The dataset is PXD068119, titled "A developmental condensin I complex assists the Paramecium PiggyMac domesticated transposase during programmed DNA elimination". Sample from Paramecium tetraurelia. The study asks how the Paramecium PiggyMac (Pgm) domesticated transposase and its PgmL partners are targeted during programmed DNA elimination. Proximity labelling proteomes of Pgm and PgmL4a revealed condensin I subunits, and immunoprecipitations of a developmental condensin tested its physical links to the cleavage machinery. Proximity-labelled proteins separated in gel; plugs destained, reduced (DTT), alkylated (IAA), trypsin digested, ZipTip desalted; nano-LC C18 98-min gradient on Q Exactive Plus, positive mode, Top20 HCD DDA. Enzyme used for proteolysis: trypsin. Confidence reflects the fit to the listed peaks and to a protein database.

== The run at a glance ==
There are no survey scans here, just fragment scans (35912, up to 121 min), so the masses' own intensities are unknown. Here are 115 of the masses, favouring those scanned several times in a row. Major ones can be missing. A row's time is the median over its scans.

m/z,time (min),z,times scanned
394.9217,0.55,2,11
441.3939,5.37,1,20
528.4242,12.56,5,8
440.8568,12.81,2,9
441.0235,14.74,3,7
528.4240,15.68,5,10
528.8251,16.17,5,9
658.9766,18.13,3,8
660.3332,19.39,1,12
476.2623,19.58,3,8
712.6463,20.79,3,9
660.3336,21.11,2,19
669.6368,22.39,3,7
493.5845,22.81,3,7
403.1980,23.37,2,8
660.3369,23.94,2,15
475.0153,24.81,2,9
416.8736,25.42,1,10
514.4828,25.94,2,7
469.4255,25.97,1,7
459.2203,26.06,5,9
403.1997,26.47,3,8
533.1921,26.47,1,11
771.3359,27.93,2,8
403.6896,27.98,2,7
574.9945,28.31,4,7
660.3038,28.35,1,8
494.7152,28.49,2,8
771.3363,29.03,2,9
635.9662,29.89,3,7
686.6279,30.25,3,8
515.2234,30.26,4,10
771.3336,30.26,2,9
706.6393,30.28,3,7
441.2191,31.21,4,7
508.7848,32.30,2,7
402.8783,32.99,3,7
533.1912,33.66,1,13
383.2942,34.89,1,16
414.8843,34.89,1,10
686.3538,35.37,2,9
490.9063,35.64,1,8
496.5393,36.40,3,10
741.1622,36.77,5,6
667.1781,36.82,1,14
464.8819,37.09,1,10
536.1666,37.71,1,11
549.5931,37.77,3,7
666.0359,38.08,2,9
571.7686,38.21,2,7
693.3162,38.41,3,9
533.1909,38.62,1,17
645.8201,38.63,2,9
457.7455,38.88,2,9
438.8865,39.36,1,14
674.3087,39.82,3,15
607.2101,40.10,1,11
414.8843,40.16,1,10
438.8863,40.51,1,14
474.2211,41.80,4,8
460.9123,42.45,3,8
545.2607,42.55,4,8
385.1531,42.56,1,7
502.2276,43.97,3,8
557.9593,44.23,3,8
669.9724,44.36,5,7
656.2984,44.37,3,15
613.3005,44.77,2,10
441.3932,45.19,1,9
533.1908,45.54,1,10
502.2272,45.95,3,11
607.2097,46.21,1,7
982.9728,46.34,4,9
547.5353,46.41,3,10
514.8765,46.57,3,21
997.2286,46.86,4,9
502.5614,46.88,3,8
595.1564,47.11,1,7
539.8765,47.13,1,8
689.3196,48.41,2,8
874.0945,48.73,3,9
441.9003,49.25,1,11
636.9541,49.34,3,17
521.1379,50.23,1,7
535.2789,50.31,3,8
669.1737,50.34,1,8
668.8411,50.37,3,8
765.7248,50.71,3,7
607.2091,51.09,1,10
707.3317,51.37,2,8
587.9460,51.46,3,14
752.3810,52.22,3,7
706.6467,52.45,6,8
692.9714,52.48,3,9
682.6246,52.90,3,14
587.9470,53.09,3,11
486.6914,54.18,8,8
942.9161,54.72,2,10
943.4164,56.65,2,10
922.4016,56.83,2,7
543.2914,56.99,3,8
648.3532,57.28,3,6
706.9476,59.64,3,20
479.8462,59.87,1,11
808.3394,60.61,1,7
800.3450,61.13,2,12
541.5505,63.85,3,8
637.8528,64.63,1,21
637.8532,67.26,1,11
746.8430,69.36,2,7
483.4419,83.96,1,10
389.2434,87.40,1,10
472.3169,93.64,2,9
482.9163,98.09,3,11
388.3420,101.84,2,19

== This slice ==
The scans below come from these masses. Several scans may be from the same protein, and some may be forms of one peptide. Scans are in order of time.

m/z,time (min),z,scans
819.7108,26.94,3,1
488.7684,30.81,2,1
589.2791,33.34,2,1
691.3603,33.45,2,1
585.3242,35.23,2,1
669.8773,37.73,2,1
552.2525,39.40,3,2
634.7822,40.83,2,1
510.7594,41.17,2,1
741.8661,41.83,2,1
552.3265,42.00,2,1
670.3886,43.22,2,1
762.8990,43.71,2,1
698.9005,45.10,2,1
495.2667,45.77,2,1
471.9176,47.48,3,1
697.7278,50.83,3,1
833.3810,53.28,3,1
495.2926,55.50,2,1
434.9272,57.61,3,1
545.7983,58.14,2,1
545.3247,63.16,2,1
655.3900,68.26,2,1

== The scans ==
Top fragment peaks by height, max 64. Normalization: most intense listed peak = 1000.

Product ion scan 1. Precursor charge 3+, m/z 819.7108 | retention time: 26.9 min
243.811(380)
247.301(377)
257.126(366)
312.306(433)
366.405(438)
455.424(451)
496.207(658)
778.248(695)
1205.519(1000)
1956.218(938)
Peptide: QQQQQQQQQVVQEEDNC[+57.0215]VGR (possible)
Protein: aspartate--tRNA ligase (GSPATT00014863001, A0DA89), if the peptide is right
Assigned peaks: 257.126 [b2], 496.207 [b4-NH3], 1205.519 [y10]

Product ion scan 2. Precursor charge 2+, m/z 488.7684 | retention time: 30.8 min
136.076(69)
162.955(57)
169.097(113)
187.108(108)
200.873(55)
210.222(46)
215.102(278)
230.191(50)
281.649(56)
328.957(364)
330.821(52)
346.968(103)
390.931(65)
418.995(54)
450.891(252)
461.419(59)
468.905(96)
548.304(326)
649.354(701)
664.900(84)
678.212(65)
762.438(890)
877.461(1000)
Peptide: VDLTSNSLK (confident)
Protein: a variant or close relative of CS domain-containing protein (GSPATT00005197001, A0BPI1)
Assigned peaks: 187.108 [a2], 215.102 [b2], 548.304 [y5], 649.354 [y6], 762.438 [y7], 877.461 [y8]

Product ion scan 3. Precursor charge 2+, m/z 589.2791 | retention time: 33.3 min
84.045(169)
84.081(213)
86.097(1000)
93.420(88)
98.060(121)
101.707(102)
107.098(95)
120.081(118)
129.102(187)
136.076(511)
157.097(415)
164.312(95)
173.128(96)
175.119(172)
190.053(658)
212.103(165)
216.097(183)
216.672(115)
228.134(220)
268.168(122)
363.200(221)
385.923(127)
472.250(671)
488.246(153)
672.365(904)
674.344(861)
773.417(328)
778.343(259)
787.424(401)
Peptide: [+42.0106]-M[+15.9949]NTTSIPAER (likely)
Protein: Polyadenylate-binding protein (GSPATT00018271001, A0DLY6), if the peptide is right
Assigned peaks: 84.045 [imm(E-H2O)], 86.097 [imm(L/I)], 175.119 [y1], 190.053 [b1], 216.097 [internal-NT], 472.250 [y4], 672.365 [y6], 773.417 [y7]

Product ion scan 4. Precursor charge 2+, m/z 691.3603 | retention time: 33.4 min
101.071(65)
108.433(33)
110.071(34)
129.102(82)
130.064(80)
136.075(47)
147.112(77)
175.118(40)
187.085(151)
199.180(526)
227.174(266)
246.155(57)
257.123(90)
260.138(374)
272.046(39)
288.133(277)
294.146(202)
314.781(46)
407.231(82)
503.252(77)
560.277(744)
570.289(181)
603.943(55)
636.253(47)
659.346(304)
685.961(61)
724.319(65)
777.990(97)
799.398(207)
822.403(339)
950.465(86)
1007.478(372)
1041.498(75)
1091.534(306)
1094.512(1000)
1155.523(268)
Peptide: ILNNQTQYLM[+15.9949]K (confident)
Protein: Chromo domain-containing protein (GSPATT00003624001, A0E644)
Assigned peaks: 101.071 [imm(Q)], 129.102 [y1-H2O], 136.075 [imm(Y)], 147.112 [y1], 199.180 [a2], 227.174 [b2], 294.146 [y2], 407.231 [y3], 570.289 [y4], 799.398 [y6], 1041.498 [y8]

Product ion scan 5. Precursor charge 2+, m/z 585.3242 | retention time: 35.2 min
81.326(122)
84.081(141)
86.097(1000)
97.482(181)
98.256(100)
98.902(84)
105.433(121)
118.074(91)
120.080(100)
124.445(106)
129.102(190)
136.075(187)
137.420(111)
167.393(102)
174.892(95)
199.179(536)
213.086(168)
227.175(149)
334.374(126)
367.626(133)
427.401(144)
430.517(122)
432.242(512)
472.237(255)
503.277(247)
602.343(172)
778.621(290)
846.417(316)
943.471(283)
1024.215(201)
Peptide: ILPDEVAPTSK (confident)
Protein: Elongation factor Tu (GSPATT00026400001, A0EFI6)
Assigned peaks: 84.081 [imm(K-NH3)], 86.097 [imm(L/I)], 129.102 [y1-H2O], 199.179 [a2], 213.086 [internal-PD], 227.175 [b2], 432.242 [y4], 472.237 [y9^2+], 503.277 [y5], 602.343 [y6], 846.417 [y8], 943.471 [y9]

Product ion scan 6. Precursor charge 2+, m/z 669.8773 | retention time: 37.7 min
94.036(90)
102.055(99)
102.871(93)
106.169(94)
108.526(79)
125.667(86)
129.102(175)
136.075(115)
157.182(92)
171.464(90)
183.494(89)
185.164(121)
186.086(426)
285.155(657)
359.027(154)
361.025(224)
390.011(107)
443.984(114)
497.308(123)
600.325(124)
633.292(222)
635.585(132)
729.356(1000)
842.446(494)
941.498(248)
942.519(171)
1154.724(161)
Peptide: GQVIVIGATNRPN (probable)
Protein: Uncharacterized protein (GSPATT00021903001, A0E0B8)
Assigned peaks: 186.086 [b2], 285.155 [b3], 497.308 [b5], 729.356 [y7], 842.446 [y8], 941.498 [y9]

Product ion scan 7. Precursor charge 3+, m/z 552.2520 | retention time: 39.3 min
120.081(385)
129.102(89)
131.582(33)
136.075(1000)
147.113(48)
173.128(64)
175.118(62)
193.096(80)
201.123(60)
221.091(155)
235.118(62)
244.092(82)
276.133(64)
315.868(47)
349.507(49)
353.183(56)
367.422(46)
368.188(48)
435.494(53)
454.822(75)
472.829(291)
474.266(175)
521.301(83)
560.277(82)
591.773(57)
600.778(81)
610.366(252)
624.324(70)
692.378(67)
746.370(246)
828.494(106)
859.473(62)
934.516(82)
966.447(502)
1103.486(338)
Peptide: YGAYPHGGC[+57.0215]AFGLER (probable)
Protein: aspartate--tRNA ligase (GSPATT00014863001, A0DA89)
Assigned peaks: 120.081 [imm(F)], 136.075 [imm(Y)], 175.118 [y1], 193.096 [a2], 221.091 [b2], 235.118 [internal-PH], 276.133 [internal-AFG], 474.266 [y4], 591.773 [y11-H2O^2+], 600.778 [y11^2+], 692.378 [y6], 966.447 [y9], 1103.486 [y10]

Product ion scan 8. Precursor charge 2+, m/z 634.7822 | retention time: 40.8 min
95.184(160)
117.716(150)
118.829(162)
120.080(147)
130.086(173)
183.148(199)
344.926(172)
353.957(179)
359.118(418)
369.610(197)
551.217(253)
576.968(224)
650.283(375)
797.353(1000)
Peptide: NDELFVC[+57.0215]SER (probable)
Protein: leucine--tRNA ligase (GSPATT00004878001, A0BIY8)
Assigned peaks: 120.080 [imm(F)], 359.118 [b3], 551.217 [y4], 650.283 [y5], 797.353 [y6]

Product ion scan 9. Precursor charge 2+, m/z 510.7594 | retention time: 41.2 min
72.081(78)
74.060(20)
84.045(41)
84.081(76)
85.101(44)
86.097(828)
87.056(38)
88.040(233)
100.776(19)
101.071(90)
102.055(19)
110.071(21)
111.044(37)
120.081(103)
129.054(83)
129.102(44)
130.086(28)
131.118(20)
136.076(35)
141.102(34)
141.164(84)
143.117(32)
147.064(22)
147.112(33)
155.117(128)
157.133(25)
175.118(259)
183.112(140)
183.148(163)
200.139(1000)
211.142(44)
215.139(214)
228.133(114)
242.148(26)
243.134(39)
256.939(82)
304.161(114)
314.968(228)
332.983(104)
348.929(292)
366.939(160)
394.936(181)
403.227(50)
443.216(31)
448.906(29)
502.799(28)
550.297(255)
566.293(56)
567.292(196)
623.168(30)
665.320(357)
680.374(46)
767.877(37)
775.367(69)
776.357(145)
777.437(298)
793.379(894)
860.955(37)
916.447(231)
Peptide: NIQDFVER (probable) or NIQDIFDR (unlikely)
The fragments do not clearly separate these candidates.
Protein: Uncharacterized protein (GSPATT00009434001, A0CQL9)
Assigned peaks under the best match: 72.081 [imm(V)], 84.045 [imm(E-H2O)], 86.097 [imm(L/I)], 87.056 [a1], 88.040 [imm(D)], 101.071 [imm(Q)], 102.055 [imm(E)], 120.081 [imm(F)], 175.118 [y1], 200.139 [a2], 228.133 [b2], 242.148 [internal-IQ], 304.161 [y2], 403.227 [y3], 550.297 [y4], 665.320 [y5], 775.367 [y6-H2O], 776.357 [y6-NH3], 793.379 [y6]

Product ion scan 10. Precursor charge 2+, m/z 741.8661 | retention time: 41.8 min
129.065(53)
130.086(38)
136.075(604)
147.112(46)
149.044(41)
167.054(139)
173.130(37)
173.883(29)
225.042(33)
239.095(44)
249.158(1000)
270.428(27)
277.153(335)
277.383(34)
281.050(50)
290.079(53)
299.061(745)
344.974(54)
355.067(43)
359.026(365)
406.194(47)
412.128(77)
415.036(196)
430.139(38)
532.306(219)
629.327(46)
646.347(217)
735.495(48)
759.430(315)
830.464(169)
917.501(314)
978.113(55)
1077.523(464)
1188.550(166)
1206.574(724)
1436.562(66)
Peptide: YIEC[+57.0215]SALNGTNLK (possible) or YIEC[+57.0215]SALNGTNIK (possible)
The sequence fits with Ile and with Leu.
Protein: Uncharacterized protein (GSPATT00016748001, A0DH45)
Assigned peaks under the best match: 130.086 [y1-NH3], 136.075 [imm(Y)], 147.112 [y1], 249.158 [a2], 277.153 [b2], 290.079 [internal-EC[+57.0215]], 406.194 [b3], 532.306 [y5], 646.347 [y6], 759.430 [y7], 830.464 [y8], 917.501 [y9], 1077.523 [y10], 1188.550 [y11-H2O], 1206.574 [y11]

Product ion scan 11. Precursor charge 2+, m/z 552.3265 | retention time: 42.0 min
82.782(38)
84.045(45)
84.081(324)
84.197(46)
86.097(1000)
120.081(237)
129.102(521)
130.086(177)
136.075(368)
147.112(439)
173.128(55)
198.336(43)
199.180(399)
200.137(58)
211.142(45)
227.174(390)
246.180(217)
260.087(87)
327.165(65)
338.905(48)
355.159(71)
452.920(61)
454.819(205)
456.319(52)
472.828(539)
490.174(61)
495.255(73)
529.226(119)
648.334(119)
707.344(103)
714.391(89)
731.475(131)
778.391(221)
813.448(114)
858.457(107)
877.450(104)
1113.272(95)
Peptide: GDSIKFPIVK (confident)
Protein: 60S ribosomal protein L18a (GSPATT00006197001, A0C0M7)
Assigned peaks: 84.081 [imm(K-NH3)], 86.097 [imm(L/I)], 120.081 [imm(F)], 129.102 [y1-H2O], 130.086 [y1-NH3], 147.112 [y1], 246.180 [y2], 260.087 [b3], 355.159 [b4-H2O], 456.319 [y4], 648.334 [b6], 731.475 [y6], 858.457 [b8]

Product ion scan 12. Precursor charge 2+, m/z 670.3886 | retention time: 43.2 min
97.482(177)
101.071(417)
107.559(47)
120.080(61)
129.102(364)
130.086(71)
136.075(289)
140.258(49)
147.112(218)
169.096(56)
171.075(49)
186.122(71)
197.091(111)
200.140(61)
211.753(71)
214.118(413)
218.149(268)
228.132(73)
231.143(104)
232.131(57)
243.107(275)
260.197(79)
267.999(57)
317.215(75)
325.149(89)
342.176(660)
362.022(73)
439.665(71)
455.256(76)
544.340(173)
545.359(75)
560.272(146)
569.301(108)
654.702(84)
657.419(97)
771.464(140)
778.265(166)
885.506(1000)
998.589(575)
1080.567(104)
Peptide: VNQINNINLVAK (confident)
Protein: Ribosomal eL28/Mak16 domain-containing protein (GSPATT00017032001, A0DHZ4)
Assigned peaks: 101.071 [imm(Q)], 129.102 [y1-H2O], 130.086 [y1-NH3], 147.112 [y1], 186.122 [a2], 197.091 [b2-NH3], 214.118 [b2], 218.149 [y2], 228.132 [internal-IN], 243.107 [internal-NQ], 317.215 [y3], 325.149 [b3-NH3], 342.176 [b3], 455.256 [b4], 544.340 [y5], 569.301 [b5], 657.419 [y6], 771.464 [y7], 885.506 [y8], 998.589 [y9]

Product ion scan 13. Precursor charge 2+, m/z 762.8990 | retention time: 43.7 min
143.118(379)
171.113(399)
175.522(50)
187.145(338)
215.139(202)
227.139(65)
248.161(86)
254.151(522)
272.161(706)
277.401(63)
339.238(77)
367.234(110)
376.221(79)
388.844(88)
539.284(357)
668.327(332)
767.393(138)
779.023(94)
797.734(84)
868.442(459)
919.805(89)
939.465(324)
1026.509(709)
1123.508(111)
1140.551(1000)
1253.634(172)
Peptide: GITINSATVEYQTK (confident)
Protein: Elongation factor Tu (GSPATT00026400001, A0EFI6)
Assigned peaks: 143.118 [a2], 171.113 [b2], 187.145 [internal-IT-CO], 215.139 [internal-IT], 248.161 [y2], 254.151 [b3-H2O], 272.161 [b3], 367.234 [b4-H2O], 376.221 [y3], 539.284 [y4], 668.327 [y5], 767.393 [y6], 868.442 [y7], 1026.509 [y9], 1140.551 [y10], 1253.634 [y11]

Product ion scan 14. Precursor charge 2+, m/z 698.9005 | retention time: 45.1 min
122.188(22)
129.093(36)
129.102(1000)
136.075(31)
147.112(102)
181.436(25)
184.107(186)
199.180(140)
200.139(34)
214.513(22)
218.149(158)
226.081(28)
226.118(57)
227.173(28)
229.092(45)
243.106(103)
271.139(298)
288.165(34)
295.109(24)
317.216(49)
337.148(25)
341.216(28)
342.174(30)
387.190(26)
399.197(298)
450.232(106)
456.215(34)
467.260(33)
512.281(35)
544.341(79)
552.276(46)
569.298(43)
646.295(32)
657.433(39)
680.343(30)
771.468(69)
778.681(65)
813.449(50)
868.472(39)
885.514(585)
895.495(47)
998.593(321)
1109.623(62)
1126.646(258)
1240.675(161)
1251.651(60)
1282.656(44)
Relative to scan 12, the neutral mass is about 57.02 Da heavier. The peaks in common include that scan's y1, y2, y3, y5, y6, y7, y8 and y9. Shifted by that mass: scan 12's b2 to 271.139, b3 to 399.197, b4 to 512.281.
Peptide: [+57.0215]-VNQINNINLVAK (likely)
Protein: Ribosomal eL28/Mak16 domain-containing protein (GSPATT00017032001, A0DHZ4), if the peptide is right
Assigned peaks: 129.102 [a1], 147.112 [y1], 200.139 [y2-H2O], 218.149 [y2], 229.092 [internal-NN], 243.106 [internal-NQ], 271.139 [b2], 317.216 [y3], 341.216 [internal-INL], 342.174 [internal-INN], 399.197 [b3], 456.215 [internal-NNIN], 512.281 [b4], 544.341 [y5], 657.433 [y6], 771.468 [y7], 885.514 [y8], 998.593 [y9], 1109.623 [y10-NH3], 1126.646 [y10]

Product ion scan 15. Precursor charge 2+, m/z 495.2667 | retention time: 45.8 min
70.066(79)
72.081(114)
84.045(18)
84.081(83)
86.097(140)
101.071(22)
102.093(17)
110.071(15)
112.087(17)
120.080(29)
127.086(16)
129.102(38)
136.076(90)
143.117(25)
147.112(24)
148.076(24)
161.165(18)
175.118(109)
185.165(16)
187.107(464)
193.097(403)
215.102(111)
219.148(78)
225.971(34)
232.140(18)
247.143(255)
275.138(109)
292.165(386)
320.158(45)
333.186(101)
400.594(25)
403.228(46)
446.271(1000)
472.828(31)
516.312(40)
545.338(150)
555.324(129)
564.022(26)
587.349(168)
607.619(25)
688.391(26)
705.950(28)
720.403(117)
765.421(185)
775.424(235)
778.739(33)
Peptide: DVSTAILDR (confident)
Protein: Uncharacterized protein (GSPATT00021903001, A0E0B8)
Assigned peaks: 72.081 [imm(V)], 86.097 [imm(L/I)], 112.087 [imm(R-NH3)], 175.118 [y1], 187.107 [a2], 215.102 [b2], 403.228 [y3], 516.312 [y4], 587.349 [y5], 688.391 [y6], 775.424 [y7]

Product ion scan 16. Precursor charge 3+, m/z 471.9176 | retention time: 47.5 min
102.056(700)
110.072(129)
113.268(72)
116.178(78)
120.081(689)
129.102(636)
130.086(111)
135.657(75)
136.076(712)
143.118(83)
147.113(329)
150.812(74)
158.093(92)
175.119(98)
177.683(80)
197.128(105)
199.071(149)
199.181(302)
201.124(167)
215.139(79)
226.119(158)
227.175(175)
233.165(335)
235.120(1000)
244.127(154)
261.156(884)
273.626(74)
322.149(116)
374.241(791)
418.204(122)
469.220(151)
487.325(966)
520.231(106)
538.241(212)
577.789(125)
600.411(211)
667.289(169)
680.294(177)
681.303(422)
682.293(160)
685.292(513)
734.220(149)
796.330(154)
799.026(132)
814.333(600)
Peptide: HPSFSEELLLNK (confident)
Protein: Chromo domain-containing protein (GSPATT00003624001, A0E644)
Assigned peaks: 102.056 [imm(E)], 110.072 [imm(H)], 120.081 [imm(F)], 129.102 [y1-H2O], 130.086 [y1-NH3], 147.113 [y1], 199.181 [internal-LL-CO], 227.175 [internal-LL], 235.120 [b2], 244.127 [y2-NH3], 261.156 [y2], 322.149 [b3], 374.241 [y3], 469.220 [b4], 487.325 [y4], 538.241 [b5-H2O], 600.411 [y5], 667.289 [b6-H2O], 685.292 [b6], 796.330 [b7-H2O], 814.333 [b7]

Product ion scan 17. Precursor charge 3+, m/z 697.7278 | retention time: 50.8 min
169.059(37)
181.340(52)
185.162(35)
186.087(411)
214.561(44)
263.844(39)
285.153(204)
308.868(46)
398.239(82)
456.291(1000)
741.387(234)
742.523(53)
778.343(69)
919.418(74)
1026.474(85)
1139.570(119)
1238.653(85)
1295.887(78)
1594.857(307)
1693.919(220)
Against scan 6, the neutral mass is about 752.42 Da heavier. Recurring here: scan 6's b2 and b3. Shifted by that mass: scan 6's y8 to 1594.857 (y15 here), y9 to 1693.919 (y16 here).
Peptide: GQVIVIGATNRPNSIDPALR (probable)
Protein: Uncharacterized protein (GSPATT00021903001, A0E0B8)
Assigned peaks: 169.059 [b2-NH3], 186.087 [b2], 285.153 [b3], 398.239 [b4], 456.291 [y4], 741.387 [y14^2+], 1594.857 [y15], 1693.919 [y16]

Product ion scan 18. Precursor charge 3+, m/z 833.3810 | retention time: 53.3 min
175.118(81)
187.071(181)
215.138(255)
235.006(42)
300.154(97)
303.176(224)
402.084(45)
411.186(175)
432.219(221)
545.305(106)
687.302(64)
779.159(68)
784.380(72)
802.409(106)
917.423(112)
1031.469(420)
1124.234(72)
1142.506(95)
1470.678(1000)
Peptide: EIGELVDPDENQQNDEQLEQR (probable)
Protein: Chromo domain-containing protein (GSPATT00003624001, A0E644)
Assigned peaks: 175.118 [y1], 187.071 [internal-GE], 215.138 [a2], 300.154 [b3], 303.176 [y2], 411.186 [b4-H2O], 432.219 [y3], 545.305 [y4], 784.380 [y6-H2O], 802.409 [y6], 917.423 [y7], 1031.469 [y8], 1142.506 [y9-NH3]

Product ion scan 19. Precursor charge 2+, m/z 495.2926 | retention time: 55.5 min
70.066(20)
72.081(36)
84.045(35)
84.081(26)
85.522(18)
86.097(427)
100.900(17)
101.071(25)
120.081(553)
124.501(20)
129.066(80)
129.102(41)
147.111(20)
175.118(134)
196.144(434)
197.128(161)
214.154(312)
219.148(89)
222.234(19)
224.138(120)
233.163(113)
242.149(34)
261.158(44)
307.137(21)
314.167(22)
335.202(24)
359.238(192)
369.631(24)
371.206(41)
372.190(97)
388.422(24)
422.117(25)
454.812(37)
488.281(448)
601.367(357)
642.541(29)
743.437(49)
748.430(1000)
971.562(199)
Peptide: QIFLEAIR (confident)
Protein: Uncharacterized protein (GSPATT00016748001, A0DH45)
Assigned peaks: 84.045 [imm(E-H2O)], 86.097 [imm(L/I)], 101.071 [a1], 120.081 [imm(F)], 175.118 [y1], 214.154 [a2], 224.138 [b2-H2O], 233.163 [internal-IF-CO], 242.149 [b2], 261.158 [internal-IF], 314.167 [internal-LEA], 359.238 [y3], 371.206 [b3-H2O], 372.190 [b3-NH3], 488.281 [y4], 601.367 [y5], 748.430 [y6]

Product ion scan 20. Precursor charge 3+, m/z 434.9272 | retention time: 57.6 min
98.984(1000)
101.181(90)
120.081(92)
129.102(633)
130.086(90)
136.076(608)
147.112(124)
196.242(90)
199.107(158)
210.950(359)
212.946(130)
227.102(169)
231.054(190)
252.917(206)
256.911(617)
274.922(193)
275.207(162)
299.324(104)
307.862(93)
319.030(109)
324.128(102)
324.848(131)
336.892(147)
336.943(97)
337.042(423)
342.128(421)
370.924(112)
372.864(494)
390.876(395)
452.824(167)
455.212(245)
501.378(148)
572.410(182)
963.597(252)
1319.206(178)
Peptide: IPEDLYALIKK (confident)
Protein: Chromosome undetermined scaffold_33, whole genome shotgun sequence (GSPATT00012078001, A0D0F9)
Assigned peaks: 129.102 [y1-H2O], 130.086 [y1-NH3], 136.076 [imm(Y)], 147.112 [y1], 275.207 [y2], 342.128 [internal-PED], 455.212 [b4], 501.378 [y4], 572.410 [y5]

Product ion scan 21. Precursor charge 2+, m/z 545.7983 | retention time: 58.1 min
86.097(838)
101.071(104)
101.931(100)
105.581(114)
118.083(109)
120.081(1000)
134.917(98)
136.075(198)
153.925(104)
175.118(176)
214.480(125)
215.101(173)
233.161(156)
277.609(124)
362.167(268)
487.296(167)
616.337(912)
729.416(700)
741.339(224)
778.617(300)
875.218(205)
Peptide: VDFLEAQLR (confident)
Protein: Uncharacterized protein (GSPATT00014740001, A0D9U2)
Assigned peaks: 86.097 [imm(L/I)], 101.071 [imm(Q)], 120.081 [imm(F)], 175.118 [y1], 215.101 [b2], 362.167 [b3], 487.296 [y4], 616.337 [y5], 729.416 [y6]

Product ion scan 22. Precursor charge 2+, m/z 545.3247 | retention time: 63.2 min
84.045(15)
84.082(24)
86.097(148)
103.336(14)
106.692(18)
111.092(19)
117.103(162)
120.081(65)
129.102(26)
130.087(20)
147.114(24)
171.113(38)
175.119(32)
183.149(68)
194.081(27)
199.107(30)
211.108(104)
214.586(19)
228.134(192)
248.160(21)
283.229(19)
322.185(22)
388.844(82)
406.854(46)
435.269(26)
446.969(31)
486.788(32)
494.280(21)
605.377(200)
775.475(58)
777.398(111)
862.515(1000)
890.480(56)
Peptide: VQSGIGLLFR (confident)
Protein: aspartate--tRNA ligase (GSPATT00014863001, A0DA89)
Assigned peaks: 84.045 [imm(Q-NH3)], 86.097 [imm(L/I)], 120.081 [imm(F)], 171.113 [internal-GI], 175.119 [y1], 211.108 [b2-NH3], 228.134 [b2], 322.185 [y2], 435.269 [y3], 486.788 [y9-H2O^2+], 605.377 [y5], 775.475 [y7], 862.515 [y8]

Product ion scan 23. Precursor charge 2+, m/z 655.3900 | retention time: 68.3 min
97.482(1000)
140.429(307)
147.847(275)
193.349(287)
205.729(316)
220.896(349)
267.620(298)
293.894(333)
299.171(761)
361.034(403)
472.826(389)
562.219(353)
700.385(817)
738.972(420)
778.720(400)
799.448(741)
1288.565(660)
Peptide: ALNLVVPVEDIK (probable)
Protein: Polyadenylate-binding protein (GSPATT00018271001, A0DLY6)
Assigned peaks: 299.171 [b3], 700.385 [y6], 799.448 [y7]

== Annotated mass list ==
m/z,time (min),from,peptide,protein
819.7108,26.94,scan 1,QQQQQQQQQVVQEEDNC[+57.0215]VGR (uncertain),"aspartate--tRNA ligase (A0DA89), if the peptide is right"
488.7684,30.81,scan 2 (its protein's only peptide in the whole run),VDLTSNSLK,a variant or close relative of CS domain-containing protein (A0BPI1) (rests on one peptide)
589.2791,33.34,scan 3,[+42.0106]-M[+15.9949]NTTSIPAER (uncertain),"Polyadenylate-binding protein (A0DLY6), if the peptide is right"
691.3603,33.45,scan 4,ILNNQTQYLM[+15.9949]K,Chromo domain-containing protein (A0E644)
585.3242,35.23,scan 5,ILPDEVAPTSK,Elongation factor Tu (A0EFI6)
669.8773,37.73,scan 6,GQVIVIGATNRPN,Uncharacterized protein (A0E0B8)
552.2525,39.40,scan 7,YGAYPHGGC[+57.0215]AFGLER,aspartate--tRNA ligase (A0DA89)
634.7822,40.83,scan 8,NDELFVC[+57.0215]SER,leucine--tRNA ligase (A0BIY8)
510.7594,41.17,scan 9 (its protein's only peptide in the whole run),NIQDFVER,Uncharacterized protein (A0CQL9) (rests on one peptide)
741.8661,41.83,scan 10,YIEC[+57.0215]SALNGTNLK (I or L uncertain),Uncharacterized protein (A0DH45)
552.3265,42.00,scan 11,GDSIKFPIVK,60S ribosomal protein L18a (A0C0M7)
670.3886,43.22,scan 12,VNQINNINLVAK,Ribosomal eL28/Mak16 domain-containing protein (A0DHZ4)
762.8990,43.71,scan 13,GITINSATVEYQTK,Elongation factor Tu (A0EFI6)
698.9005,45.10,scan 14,[+57.0215]-VNQINNINLVAK (uncertain),"Ribosomal eL28/Mak16 domain-containing protein (A0DHZ4), if the peptide is right"
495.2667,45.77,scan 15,DVSTAILDR,Uncharacterized protein (A0E0B8)
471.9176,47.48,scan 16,HPSFSEELLLNK,Chromo domain-containing protein (A0E644)
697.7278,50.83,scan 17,GQVIVIGATNRPNSIDPALR,Uncharacterized protein (A0E0B8)
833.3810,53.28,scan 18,EIGELVDPDENQQNDEQLEQR,Chromo domain-containing protein (A0E644)
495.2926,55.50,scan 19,QIFLEAIR,Uncharacterized protein (A0DH45)
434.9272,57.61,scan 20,IPEDLYALIKK,"Chromosome undetermined scaffold_33, whole genome shotgun sequence (A0D0F9)"
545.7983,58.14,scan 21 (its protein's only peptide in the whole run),VDFLEAQLR,Uncharacterized protein (A0D9U2) (rests on one peptide)
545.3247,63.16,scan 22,VQSGIGLLFR,aspartate--tRNA ligase (A0DA89)
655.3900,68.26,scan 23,ALNLVVPVEDIK,Polyadenylate-binding protein (A0DLY6)

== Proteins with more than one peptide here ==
- Scans 4, 16 and 18: 3 peptides of Chromo domain-containing protein (GSPATT00003624001, A0E644). These scans cover residues 25-35, 92-103 and 306-326 of its 334 residues.
- Scans 5 and 13: 2 peptides of Elongation factor Tu (GSPATT00026400001, A0EFI6). These scans cover residues 79-92 and 406-416 of its 471 residues.
- Scans 6, 15 and 17: 3 peptides of Uncharacterized protein (GSPATT00021903001, A0E0B8). These scans cover residues 31-39 and 352-371 of its 818 residues.
- Scans 7 and 22: 2 peptides of aspartate--tRNA ligase (GSPATT00014863001, A0DA89). These scans cover residues 261-270 and 524-538 of its 564 residues. Scan 1 may belong here too.
- Scans 10 and 19: 2 peptides of Uncharacterized protein (GSPATT00016748001, A0DH45). These scans cover residues 519-539 of its 582 residues.